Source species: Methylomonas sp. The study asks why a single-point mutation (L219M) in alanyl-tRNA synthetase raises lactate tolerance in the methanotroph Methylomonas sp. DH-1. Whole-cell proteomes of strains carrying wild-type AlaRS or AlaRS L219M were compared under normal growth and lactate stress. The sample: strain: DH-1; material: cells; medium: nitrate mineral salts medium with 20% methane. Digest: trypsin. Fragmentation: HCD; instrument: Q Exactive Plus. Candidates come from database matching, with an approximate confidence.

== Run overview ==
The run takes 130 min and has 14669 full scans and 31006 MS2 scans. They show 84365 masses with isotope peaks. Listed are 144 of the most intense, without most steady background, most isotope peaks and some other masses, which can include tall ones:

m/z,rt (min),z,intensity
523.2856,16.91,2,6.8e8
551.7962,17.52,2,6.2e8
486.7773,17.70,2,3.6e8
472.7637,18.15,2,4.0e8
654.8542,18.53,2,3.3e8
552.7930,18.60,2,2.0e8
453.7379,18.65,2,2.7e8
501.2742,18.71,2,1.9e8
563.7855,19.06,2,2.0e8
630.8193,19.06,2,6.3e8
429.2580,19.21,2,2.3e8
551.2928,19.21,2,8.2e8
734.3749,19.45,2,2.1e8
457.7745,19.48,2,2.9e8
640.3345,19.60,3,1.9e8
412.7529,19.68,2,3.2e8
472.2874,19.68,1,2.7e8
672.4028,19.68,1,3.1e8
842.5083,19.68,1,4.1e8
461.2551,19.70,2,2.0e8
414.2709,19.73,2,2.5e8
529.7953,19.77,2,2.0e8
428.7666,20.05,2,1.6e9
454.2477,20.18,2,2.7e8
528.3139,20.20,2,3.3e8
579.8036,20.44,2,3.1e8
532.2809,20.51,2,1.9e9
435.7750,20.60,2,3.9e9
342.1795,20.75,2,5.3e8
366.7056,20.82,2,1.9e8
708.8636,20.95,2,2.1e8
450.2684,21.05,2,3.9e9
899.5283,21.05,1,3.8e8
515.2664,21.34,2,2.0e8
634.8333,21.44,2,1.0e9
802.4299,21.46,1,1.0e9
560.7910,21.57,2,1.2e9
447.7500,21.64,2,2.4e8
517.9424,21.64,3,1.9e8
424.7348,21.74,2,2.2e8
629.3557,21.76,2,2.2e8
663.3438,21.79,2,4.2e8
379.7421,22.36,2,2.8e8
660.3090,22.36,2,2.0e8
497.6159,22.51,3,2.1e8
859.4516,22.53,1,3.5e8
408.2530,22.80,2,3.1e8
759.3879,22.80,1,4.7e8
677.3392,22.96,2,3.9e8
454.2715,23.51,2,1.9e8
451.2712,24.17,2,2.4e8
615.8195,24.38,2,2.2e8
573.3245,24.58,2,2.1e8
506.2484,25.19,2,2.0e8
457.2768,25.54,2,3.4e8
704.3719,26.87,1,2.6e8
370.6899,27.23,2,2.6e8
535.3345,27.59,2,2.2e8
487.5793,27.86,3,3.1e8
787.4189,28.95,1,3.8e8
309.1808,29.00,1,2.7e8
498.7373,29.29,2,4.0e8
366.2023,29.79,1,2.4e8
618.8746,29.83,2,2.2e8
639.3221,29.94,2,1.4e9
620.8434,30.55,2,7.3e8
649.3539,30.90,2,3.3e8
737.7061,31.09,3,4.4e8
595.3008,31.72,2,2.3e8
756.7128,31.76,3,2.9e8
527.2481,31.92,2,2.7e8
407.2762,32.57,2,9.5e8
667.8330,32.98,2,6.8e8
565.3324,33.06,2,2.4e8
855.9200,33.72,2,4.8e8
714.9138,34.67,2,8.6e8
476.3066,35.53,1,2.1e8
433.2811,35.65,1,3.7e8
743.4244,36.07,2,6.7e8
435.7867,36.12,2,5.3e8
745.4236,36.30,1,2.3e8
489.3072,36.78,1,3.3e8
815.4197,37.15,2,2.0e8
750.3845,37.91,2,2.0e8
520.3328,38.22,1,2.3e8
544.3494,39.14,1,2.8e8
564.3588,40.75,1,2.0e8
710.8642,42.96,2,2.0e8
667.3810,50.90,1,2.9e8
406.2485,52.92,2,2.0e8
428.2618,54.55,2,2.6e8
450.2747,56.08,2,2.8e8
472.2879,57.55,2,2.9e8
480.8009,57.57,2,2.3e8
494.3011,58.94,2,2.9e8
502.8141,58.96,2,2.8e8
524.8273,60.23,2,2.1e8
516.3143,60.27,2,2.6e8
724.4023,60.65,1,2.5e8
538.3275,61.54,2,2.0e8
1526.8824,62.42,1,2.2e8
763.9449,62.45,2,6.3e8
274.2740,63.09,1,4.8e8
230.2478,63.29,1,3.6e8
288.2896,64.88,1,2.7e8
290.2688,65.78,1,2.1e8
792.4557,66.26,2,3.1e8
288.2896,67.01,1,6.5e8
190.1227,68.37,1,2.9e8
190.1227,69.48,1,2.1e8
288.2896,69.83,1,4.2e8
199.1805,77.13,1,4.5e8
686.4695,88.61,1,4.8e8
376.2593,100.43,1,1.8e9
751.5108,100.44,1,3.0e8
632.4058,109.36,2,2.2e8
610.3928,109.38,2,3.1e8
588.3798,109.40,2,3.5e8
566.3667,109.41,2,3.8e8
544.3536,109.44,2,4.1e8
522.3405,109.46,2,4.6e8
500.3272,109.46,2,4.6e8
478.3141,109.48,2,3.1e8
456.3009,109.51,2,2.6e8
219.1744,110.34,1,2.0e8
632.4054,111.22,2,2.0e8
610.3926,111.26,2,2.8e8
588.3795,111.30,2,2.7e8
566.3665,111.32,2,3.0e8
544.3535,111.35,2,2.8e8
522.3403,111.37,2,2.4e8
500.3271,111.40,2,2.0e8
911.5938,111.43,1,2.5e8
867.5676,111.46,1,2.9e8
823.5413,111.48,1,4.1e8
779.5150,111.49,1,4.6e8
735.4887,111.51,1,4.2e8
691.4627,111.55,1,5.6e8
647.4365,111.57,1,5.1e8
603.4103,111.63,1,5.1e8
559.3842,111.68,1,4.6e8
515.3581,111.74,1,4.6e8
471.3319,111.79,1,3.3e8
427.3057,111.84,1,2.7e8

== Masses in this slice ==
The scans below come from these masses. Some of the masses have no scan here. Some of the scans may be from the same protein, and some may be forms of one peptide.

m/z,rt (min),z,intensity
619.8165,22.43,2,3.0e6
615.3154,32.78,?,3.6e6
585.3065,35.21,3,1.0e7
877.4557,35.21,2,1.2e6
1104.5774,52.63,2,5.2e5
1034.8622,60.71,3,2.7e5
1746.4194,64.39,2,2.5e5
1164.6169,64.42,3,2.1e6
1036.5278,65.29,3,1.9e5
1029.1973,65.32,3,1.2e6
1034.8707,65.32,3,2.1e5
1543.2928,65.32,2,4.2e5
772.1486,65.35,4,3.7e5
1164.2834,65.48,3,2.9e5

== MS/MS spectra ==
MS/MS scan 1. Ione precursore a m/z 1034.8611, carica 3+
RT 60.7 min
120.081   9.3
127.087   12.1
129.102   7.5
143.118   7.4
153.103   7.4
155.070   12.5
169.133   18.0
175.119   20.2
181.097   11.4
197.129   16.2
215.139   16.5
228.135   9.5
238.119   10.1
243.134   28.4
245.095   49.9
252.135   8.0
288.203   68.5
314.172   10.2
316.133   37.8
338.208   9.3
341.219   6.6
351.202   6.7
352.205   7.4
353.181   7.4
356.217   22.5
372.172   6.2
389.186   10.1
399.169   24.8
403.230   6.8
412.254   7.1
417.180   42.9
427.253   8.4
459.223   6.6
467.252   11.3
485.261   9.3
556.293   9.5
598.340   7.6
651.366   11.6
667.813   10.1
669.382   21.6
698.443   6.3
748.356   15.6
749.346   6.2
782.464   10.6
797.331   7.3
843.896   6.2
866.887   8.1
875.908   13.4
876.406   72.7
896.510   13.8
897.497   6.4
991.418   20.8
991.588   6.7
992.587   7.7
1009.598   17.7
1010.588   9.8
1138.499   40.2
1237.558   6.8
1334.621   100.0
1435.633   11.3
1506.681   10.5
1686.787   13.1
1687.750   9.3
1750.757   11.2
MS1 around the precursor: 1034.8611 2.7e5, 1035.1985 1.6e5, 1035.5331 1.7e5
Best hit: EILELALNLVSGVPM[Oxidation]ATPVFDGASEEDIR at M+1
Posterior probability: 99%
Assigned peaks: 120.081 = imm F; 169.133 = VP-28 internal; 175.119 = y1; 197.129 = VP internal; 215.139 = a2; 228.135 = LN internal; 243.134 = b2; 245.095 = PM[Oxidation] internal; 288.203 = y2; 314.172 = ELA internal; 316.133 = PM[Oxidation]A internal; 338.208 = b3-18; 341.219 = LNL internal; 356.217 = b3; 403.230 = y3; 412.254 = LALN internal; 417.180 = PM[Oxidation]AT internal; 427.253 = LELA internal; 459.223 = PVFD internal; 467.252 = b4-18; 485.261 = b4; 598.340 = b5; 651.366 = b6-18; 667.813 = y12^2+; 669.382 = b6; 748.356 = y6; 782.464 = b7; 843.896 = y16-64^2+; 866.887 = y16-18^2+; 875.908 = y16^2+; 876.406 = y8; 896.510 = b8; 991.418 = y9; 991.588 = b9-18; 992.587 = b9-18 13C; 1009.598 = b9; 1138.499 = y10; 1237.558 = y11; 1334.621 = y12; 1686.787 = y16-64

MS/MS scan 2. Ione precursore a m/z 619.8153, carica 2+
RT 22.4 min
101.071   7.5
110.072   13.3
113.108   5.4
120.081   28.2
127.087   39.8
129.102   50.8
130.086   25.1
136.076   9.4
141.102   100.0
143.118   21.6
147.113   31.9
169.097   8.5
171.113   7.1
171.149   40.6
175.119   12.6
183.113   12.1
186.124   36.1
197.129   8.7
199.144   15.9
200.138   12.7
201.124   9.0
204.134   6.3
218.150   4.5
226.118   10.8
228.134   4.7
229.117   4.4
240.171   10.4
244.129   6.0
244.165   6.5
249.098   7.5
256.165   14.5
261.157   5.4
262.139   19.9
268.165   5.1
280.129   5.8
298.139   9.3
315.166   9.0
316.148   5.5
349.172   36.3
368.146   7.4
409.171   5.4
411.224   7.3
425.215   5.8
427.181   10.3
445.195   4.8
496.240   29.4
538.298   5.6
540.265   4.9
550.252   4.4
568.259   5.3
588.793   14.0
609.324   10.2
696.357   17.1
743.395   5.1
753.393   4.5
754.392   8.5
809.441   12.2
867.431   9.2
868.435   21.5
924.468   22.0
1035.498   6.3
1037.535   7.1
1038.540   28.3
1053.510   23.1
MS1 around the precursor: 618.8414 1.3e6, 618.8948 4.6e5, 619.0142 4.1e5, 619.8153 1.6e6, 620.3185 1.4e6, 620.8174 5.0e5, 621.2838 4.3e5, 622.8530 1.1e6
Best hit: [Carbamidomethyl]-KEDLSLFSDK
Posterior probability: 85%
Assigned peaks: 120.081 = imm F; 129.102 = y1-18; 130.086 = y1-17; 147.113 = y1; 186.124 = b1; 244.129 = y2-18; 262.139 = y2; 298.139 = b2-17; 315.166 = b2; 316.148 = DLS internal; 349.172 = y3; 445.195 = EDLS internal; 496.240 = y4; 609.324 = y5; 696.357 = y6; 743.395 = b6; 809.441 = y7; 924.468 = y8; 1035.498 = y9-18; 1053.510 = y9

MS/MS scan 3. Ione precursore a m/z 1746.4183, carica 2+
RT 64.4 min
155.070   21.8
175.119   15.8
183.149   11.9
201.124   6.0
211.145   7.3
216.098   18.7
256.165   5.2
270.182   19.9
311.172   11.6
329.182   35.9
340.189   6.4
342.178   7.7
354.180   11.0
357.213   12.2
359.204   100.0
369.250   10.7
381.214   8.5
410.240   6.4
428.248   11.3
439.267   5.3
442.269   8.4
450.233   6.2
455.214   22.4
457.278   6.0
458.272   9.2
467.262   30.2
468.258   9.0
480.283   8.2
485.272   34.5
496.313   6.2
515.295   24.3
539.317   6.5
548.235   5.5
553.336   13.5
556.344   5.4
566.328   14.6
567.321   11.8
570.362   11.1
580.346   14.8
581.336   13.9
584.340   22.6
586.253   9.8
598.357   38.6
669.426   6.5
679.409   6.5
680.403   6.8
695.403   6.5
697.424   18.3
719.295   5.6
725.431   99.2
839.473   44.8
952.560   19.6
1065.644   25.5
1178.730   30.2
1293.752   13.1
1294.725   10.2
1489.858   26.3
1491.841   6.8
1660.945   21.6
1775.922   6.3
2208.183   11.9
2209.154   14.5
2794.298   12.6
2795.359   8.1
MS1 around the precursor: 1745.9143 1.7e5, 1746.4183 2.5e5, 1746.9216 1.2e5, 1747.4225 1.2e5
Best hit: GVISQIVPIEDMPYTADGNPVDILLNPLGVPSR at M+2
Posterior probability: 99%
Assigned peaks: 175.119 = y1; 183.149 = PI-28 internal; 201.124 = IS internal; 211.145 = PI internal; 216.098 = SQ internal; 270.182 = b3; 311.172 = NPV internal; 329.182 = ISQ internal; 340.189 = PIE internal; 342.178 = y3-17; 357.213 = b4; 359.204 = y3; 428.248 = VISQ internal; 442.269 = ISQI internal; 455.214 = PIED internal; 457.278 = a5; 458.272 = y4; 467.262 = b5-18; 485.272 = b5; 515.295 = y5; 548.235 = PYTAD internal; 570.362 = a6; 580.346 = b6-18; 581.336 = b6-17; 586.253 = PIEDM internal; 598.357 = b6; 669.426 = a7; 679.409 = b7-18; 680.403 = b7-17; 697.424 = b7; 725.431 = y7; 839.473 = y8; 952.560 = y9; 1065.644 = y10; 1178.730 = y11; 1293.752 = y12; 1660.945 = y16; 2208.183 = y21

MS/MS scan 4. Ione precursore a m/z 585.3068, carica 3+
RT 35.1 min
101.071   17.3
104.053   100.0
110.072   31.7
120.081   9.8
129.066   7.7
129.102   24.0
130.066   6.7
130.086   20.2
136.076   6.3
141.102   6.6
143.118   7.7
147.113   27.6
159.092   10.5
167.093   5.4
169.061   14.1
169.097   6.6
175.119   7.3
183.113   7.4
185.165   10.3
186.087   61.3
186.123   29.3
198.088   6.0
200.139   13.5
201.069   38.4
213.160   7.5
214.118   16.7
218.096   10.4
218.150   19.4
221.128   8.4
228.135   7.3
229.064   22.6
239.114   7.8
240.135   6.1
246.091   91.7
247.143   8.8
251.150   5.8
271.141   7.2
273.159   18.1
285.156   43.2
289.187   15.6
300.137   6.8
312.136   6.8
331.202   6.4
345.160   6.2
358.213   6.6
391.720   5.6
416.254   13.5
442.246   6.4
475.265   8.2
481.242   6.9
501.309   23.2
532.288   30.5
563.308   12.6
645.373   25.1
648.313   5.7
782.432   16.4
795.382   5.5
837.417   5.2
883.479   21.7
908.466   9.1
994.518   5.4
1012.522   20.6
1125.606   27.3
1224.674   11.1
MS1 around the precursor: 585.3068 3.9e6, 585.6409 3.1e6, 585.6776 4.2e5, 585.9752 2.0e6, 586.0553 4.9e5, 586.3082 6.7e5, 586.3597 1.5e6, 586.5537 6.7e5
Best hit: MNVGQVLETHLGWAAK
Posterior probability: 99%
Assigned peaks: 101.071 = imm Q; 104.053 = imm M; 110.072 = imm H; 129.102 = y1-18; 130.086 = y1-17; 147.113 = y1; 159.092 = imm W; 185.165 = VL-28 internal; 186.087 = GQ internal; 186.123 = NV-28 internal; 200.139 = y2-18; 213.160 = VL internal; 214.118 = NV internal; 218.096 = a2; 218.150 = y2; 228.135 = QV internal; 229.064 = b2-17; 239.114 = TH internal; 246.091 = b2; 251.150 = HL internal; 271.141 = NVG internal; 285.156 = VGQ internal; 289.187 = y3; 345.160 = b3; 391.720 = y7^2+; 442.246 = y8^2+; 475.265 = y4; 481.242 = LETH internal; 532.288 = y5; 563.308 = y10^2+; 645.373 = y6; 782.432 = y7; 883.479 = y8; 994.518 = y9-18; 1012.522 = y9; 1125.606 = y10; 1224.674 = y11

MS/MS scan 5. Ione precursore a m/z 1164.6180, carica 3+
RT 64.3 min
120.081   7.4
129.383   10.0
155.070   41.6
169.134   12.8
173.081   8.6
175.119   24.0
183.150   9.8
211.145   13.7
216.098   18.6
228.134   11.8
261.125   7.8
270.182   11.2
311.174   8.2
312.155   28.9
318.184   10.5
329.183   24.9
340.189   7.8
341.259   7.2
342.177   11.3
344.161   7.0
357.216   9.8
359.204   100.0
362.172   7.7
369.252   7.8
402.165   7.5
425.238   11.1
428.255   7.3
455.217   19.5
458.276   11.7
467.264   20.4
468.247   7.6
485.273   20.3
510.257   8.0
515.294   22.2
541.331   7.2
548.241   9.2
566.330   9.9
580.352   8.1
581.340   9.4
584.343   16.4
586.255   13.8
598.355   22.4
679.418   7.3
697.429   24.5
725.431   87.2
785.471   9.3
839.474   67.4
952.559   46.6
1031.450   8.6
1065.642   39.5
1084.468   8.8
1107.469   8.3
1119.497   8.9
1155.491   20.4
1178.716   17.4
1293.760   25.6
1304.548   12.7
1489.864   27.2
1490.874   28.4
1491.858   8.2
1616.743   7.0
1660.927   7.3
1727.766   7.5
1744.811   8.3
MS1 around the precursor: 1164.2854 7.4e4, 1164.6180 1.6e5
Best hit: GVISQIVPIEDMPYTADGNPVDILLNPLGVPSR at M+2
Posterior probability: 99%
Assigned peaks: 175.119 = y1; 183.150 = PI-28 internal; 211.145 = PI internal; 216.098 = SQ internal; 228.134 = LN internal; 261.125 = PY internal; 270.182 = b3; 311.174 = NPV internal; 312.155 = PVD internal; 329.183 = ISQ internal; 340.189 = PIE internal; 342.177 = y3-17; 344.161 = PYT-18 internal; 357.216 = b4; 359.204 = y3; 362.172 = PYT internal; 425.238 = PVDI internal; 455.217 = PIED internal; 458.276 = y4; 467.264 = b5-18; 468.247 = b5-17; 485.273 = b5; 515.294 = y5; 580.352 = b6-18; 586.255 = PIEDM internal; 598.355 = b6; 679.418 = b7-18; 697.429 = b7; 725.431 = y7; 839.474 = y8; 952.559 = y9; 1065.642 = y10; 1178.716 = y11; 1293.760 = y12; 1489.864 = y14; 1490.874 = y14 13C; 1660.927 = y16

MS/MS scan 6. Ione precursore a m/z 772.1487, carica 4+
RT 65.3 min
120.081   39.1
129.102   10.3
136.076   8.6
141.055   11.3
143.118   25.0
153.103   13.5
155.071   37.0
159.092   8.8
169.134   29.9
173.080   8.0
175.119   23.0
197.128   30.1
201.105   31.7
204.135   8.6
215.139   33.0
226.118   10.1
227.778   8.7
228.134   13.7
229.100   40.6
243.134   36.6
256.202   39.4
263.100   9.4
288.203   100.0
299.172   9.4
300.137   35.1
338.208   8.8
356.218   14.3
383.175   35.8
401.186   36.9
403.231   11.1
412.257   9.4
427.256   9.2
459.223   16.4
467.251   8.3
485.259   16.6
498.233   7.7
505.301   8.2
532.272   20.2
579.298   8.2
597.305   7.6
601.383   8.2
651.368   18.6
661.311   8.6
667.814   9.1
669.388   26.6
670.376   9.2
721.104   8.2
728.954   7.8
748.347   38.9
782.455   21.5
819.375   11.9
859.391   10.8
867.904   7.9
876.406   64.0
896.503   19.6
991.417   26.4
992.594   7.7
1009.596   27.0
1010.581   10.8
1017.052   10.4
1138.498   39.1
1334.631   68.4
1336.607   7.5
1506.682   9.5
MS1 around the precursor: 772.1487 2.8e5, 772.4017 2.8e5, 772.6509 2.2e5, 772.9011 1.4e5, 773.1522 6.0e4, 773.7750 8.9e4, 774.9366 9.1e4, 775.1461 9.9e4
Best hit: EILELALNLVSGVPMATPVFDGASEEDIR
Posterior probability: 99%
Assigned peaks: 120.081 = imm F; 169.134 = VP-28 internal; 175.119 = y1; 197.128 = VP internal; 201.105 = PM-28 internal; 215.139 = a2; 228.134 = LN internal; 229.100 = PM internal; 243.134 = b2; 263.100 = FD internal; 288.203 = y2; 299.172 = ALN internal; 300.137 = PMA internal; 338.208 = b3-18; 356.218 = b3; 401.186 = y7-18^2+; 403.231 = y3; 412.257 = LALN internal; 427.256 = LELA internal; 459.223 = PVFD internal; 467.251 = b4-18; 485.259 = b4; 532.272 = y4; 597.305 = PMATPV internal; 651.368 = b6-18; 661.311 = y5; 667.814 = y12^2+; 669.388 = b6; 748.347 = y6; 782.455 = b7; 819.375 = y7; 859.391 = y8-17; 867.904 = y16^2+; 876.406 = y8; 896.503 = b8; 991.417 = y9; 1009.596 = b9; 1138.498 = y10; 1334.631 = y12; 1506.682 = y14

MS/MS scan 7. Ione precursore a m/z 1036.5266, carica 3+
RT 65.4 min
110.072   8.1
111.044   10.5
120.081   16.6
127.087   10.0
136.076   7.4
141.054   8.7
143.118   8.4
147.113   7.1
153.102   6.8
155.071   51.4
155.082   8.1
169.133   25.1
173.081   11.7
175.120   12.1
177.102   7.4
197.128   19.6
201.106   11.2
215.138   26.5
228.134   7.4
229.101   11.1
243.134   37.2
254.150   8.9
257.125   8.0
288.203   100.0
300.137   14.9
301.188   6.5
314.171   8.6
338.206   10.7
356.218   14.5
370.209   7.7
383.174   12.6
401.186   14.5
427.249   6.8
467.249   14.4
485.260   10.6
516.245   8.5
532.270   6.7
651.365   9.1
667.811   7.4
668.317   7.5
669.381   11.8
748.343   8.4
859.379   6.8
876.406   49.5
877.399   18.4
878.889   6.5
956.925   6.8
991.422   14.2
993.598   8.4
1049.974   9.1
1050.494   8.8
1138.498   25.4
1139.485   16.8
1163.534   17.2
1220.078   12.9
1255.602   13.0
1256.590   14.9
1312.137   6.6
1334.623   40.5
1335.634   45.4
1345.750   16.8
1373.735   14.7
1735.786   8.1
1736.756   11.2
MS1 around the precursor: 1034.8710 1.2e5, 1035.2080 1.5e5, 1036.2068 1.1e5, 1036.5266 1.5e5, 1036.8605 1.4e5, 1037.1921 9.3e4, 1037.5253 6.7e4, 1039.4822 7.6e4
Best hit: no reliable match

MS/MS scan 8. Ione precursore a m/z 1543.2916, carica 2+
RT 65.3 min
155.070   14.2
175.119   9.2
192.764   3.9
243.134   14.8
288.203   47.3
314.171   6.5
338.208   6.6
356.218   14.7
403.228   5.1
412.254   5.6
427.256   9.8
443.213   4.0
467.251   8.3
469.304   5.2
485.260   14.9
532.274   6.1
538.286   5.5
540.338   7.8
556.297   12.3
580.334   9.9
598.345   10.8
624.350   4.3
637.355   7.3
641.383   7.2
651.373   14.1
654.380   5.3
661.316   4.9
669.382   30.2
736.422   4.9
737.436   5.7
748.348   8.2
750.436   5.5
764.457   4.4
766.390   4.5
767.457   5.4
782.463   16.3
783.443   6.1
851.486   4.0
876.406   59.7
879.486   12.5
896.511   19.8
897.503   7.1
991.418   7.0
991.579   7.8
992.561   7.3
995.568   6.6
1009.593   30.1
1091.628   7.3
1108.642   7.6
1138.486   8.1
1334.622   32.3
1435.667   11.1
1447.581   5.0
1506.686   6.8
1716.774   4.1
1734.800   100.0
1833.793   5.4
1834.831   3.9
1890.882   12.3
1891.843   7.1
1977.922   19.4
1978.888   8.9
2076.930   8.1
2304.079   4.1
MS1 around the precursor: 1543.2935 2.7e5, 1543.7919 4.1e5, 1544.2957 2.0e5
Same neutral mass as scan 6, in a different charge state and at about the same time. The peaks in common include that scan's y1, y2, y3, y4, y5, y6, y8 and y12.
Best hit: EILELALNLVSGVPMATPVFDGASEEDIR
Posterior probability: 99%
Assigned peaks: 175.119 = y1; 243.134 = b2; 288.203 = y2; 314.171 = ELA internal; 338.208 = b3-18; 356.218 = b3; 403.228 = y3; 412.254 = LALN internal; 427.256 = LELA internal; 467.251 = b4-18; 469.304 = ILEL internal; 485.260 = b4; 532.274 = y4; 580.334 = b5-18; 598.345 = b5; 641.383 = a6; 651.373 = b6-18; 661.316 = y5; 669.382 = b6; 748.348 = y6; 764.457 = b7-18; 782.463 = b7; 876.406 = y8; 879.486 = b8-17; 896.511 = b8; 991.579 = b9-18; 992.561 = b9-17; 1009.593 = b9; 1091.628 = b10-17; 1334.622 = y12; 1435.667 = y13; 1716.774 = y16-18; 1734.800 = y16; 1890.882 = y18; 1977.922 = y19

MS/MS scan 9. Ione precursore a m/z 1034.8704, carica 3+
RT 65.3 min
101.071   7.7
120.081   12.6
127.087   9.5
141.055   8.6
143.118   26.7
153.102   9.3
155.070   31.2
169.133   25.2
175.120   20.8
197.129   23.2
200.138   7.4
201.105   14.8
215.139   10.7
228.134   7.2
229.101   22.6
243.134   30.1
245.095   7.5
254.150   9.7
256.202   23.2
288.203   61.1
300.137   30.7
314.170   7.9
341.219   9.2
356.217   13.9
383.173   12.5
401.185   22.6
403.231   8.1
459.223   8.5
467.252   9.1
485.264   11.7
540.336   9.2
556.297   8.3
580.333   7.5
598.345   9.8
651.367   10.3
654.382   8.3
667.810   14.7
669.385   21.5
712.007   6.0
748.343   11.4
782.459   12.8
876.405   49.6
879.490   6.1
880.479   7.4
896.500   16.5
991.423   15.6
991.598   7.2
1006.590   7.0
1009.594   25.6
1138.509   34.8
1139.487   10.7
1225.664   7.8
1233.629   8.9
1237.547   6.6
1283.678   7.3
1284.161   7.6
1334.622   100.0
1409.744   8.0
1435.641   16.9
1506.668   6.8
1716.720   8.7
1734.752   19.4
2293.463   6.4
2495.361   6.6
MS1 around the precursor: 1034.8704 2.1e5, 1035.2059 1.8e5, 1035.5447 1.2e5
Best hit: EILELALNLVSGVPM[Oxidation]ATPVFDGASEEDIR at M+1
Posterior probability: 90%
Assigned peaks: 120.081 = imm F; 169.133 = VP-28 internal; 175.120 = y1; 197.129 = VP internal; 200.138 = LN-28 internal; 215.139 = a2; 228.134 = LN internal; 243.134 = b2; 245.095 = PM[Oxidation] internal; 254.150 = GVP internal; 288.203 = y2; 314.170 = ELA internal; 341.219 = LNL internal; 356.217 = b3; 401.185 = y7-18^2+; 403.231 = y3; 459.223 = PVFD internal; 467.252 = b4-18; 485.264 = b4; 580.333 = b5-18; 598.345 = b5; 651.367 = b6-18; 667.810 = y12^2+; 669.385 = b6; 748.343 = y6; 782.459 = b7; 876.405 = y8; 879.490 = b8-17; 896.500 = b8; 991.423 = y9; 991.598 = b9-18; 1009.594 = b9; 1138.509 = y10; 1237.547 = y11; 1334.622 = y12; 1435.641 = y13

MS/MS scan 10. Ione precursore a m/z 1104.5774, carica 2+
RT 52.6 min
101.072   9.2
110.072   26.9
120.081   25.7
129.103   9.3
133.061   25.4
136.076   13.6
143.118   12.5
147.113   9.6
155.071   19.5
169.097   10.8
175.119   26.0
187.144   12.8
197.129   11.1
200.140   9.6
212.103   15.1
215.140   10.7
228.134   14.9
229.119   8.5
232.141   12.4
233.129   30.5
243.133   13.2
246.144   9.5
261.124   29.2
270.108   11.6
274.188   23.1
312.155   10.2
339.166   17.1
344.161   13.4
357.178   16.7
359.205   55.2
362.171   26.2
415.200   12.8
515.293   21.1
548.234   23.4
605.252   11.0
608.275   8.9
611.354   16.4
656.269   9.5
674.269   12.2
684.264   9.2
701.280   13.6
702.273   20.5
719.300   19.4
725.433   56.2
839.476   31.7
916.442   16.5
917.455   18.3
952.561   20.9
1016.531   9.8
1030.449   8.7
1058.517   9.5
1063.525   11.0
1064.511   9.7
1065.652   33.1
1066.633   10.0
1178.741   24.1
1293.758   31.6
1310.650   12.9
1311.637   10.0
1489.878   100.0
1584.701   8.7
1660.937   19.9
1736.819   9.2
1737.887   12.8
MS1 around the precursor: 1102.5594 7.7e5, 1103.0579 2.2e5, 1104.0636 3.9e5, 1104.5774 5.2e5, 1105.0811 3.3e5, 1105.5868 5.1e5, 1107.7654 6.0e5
Best hit: PYTADGNPVDILLNPLGVPSR
Posterior probability: 90%
Assigned peaks: 136.076 = imm Y; 175.119 = y1; 197.129 = PV internal; 200.140 = LN-28 internal; 212.103 = NP internal; 228.134 = LN internal; 229.119 = DI internal; 233.129 = a2; 261.124 = b2; 312.155 = PVD internal; 344.161 = b3-18; 359.205 = y3; 362.171 = b3; 415.200 = b4-18; 515.293 = y5; 548.234 = b5; 605.252 = b6; 611.354 = y6-17; 701.280 = b7-18; 702.273 = b7-17; 719.300 = b7; 725.433 = y7; 839.476 = y8; 952.561 = y9; 1030.449 = b10; 1065.652 = y10; 1178.741 = y11; 1293.758 = y12; 1489.878 = y14; 1660.937 = y16

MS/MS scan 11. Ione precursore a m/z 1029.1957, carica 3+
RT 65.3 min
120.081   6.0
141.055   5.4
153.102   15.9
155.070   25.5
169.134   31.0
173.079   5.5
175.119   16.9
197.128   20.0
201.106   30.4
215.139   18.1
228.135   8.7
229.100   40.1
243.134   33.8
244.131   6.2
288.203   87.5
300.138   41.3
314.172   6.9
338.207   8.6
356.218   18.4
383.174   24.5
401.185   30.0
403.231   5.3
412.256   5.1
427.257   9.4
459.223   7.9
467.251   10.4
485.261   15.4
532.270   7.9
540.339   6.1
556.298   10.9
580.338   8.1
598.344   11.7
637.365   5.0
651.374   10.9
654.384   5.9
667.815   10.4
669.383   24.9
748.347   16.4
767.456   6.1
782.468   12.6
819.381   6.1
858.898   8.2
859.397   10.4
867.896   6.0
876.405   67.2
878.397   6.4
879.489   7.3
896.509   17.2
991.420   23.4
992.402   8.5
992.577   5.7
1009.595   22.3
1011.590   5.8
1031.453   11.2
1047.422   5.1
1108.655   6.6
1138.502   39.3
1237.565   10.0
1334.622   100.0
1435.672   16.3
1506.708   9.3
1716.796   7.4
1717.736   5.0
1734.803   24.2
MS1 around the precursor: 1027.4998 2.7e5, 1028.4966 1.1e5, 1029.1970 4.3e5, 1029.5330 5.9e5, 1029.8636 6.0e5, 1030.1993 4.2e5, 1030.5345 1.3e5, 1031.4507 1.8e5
Same neutral mass as scan 6, in a different charge state and at about the same time. Shared peaks include scan 6's y6, y7, y8, y10, y12, y12^2+, y14 and y16^2+.
Best hit: EILELALNLVSGVPMATPVFDGASEEDIR
Posterior probability: 99%
Assigned peaks: 120.081 = imm F; 169.134 = VP-28 internal; 175.119 = y1; 197.128 = VP internal; 201.106 = PM-28 internal; 215.139 = a2; 228.135 = LN internal; 229.100 = PM internal; 243.134 = b2; 244.131 = VSG internal; 288.203 = y2; 300.138 = PMA internal; 314.172 = ELA internal; 338.207 = b3-18; 356.218 = b3; 401.185 = PMAT internal; 403.231 = y3; 412.256 = LALN internal; 427.257 = LELA internal; 459.223 = PVFD internal; 467.251 = b4-18; 485.261 = b4; 532.270 = y4; 580.338 = b5-18; 598.344 = b5; 651.374 = b6-18; 667.815 = y12^2+; 669.383 = b6; 748.347 = y6; 782.468 = b7; 819.381 = y7; 858.898 = y16-18^2+; 859.397 = y16-17^2+; 867.896 = y16^2+; 876.405 = y8; 879.489 = b8-17; 896.509 = b8; 1009.595 = b9; 1108.655 = b10; 1138.502 = y10; 1237.565 = y11; 1334.622 = y12; 1435.672 = y13; 1506.708 = y14; 1716.796 = y16-18; 1734.803 = y16

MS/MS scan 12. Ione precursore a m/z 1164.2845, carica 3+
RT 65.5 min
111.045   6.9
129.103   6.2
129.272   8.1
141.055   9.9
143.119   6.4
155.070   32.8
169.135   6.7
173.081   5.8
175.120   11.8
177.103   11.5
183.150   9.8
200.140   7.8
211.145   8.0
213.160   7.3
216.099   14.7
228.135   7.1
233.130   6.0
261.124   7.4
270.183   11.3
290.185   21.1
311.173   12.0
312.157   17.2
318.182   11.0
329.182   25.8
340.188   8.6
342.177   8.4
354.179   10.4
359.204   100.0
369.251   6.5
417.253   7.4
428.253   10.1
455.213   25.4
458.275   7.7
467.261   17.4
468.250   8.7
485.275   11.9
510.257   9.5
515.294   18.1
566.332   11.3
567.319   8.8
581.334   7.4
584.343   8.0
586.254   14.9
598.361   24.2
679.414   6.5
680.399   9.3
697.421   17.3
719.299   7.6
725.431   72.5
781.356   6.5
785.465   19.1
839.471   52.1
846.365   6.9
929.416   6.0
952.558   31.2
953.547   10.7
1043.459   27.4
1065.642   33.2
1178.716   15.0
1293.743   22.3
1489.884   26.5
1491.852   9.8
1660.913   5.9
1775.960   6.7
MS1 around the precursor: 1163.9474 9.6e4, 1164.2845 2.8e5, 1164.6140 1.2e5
Best hit: GVISQIVPIEDMPYTADGNPVDILLNPLGVPSR at M+1
Posterior probability: 99%
Assigned peaks: 129.103 = a2; 175.120 = y1; 183.150 = PI-28 internal; 200.140 = LN-28 internal; 211.145 = PI internal; 213.160 = VI internal; 216.099 = SQ internal; 228.135 = LN internal; 233.130 = PY-28 internal; 261.124 = PY internal; 270.183 = b3; 311.173 = NPV internal; 312.157 = PVD internal; 329.182 = ISQ internal; 340.188 = PIE internal; 342.177 = y3-17; 359.204 = y3; 428.253 = VISQ internal; 455.213 = PIED internal; 458.275 = y4; 467.261 = b5-18; 468.250 = b5-17; 485.275 = b5; 515.294 = y5; 581.334 = b6-17; 586.254 = PIEDM internal; 598.361 = b6; 679.414 = b7-18; 680.399 = b7-17; 697.421 = b7; 725.431 = y7; 839.471 = y8; 952.558 = y9; 1065.642 = y10; 1178.716 = y11; 1293.743 = y12; 1489.884 = y14; 1660.913 = y16; 1775.960 = y17

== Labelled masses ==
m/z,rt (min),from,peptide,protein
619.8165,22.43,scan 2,[Carbamidomethyl]-KEDLSLFSDK,rpoB
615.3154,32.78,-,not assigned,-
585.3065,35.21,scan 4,MNVGQVLETHLGWAAK,rpoB
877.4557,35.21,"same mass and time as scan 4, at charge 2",MNVGQVLETHLGWAAK,rpoB
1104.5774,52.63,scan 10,PYTADGNPVDILLNPLGVPSR,rpoB
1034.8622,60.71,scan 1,EILELALNLVSGVPM[Oxidation]ATPVFDGASEEDIR at M+1,rpoB
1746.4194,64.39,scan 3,GVISQIVPIEDMPYTADGNPVDILLNPLGVPSR at M+2,rpoB
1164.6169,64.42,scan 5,GVISQIVPIEDMPYTADGNPVDILLNPLGVPSR at M+2,rpoB
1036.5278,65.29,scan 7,not assigned,-
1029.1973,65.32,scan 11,EILELALNLVSGVPMATPVFDGASEEDIR,rpoB
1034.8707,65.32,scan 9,EILELALNLVSGVPM[Oxidation]ATPVFDGASEEDIR at M+1,rpoB
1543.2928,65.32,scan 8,EILELALNLVSGVPMATPVFDGASEEDIR,rpoB
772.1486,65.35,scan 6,EILELALNLVSGVPMATPVFDGASEEDIR,rpoB
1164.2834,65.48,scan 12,GVISQIVPIEDMPYTADGNPVDILLNPLGVPSR at M+1,rpoB

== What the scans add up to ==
- Scans 1, 2, 3, 4, 5, 6, 8, 9, 10, 11 and 12: 5 peptides of DNA-directed RNA polymerase subunit beta (rpoB, A0A177NUF9, Methylomonas koyamae). These scans cover residues 1093-1141 and 1174-1212 of its 1358 residues.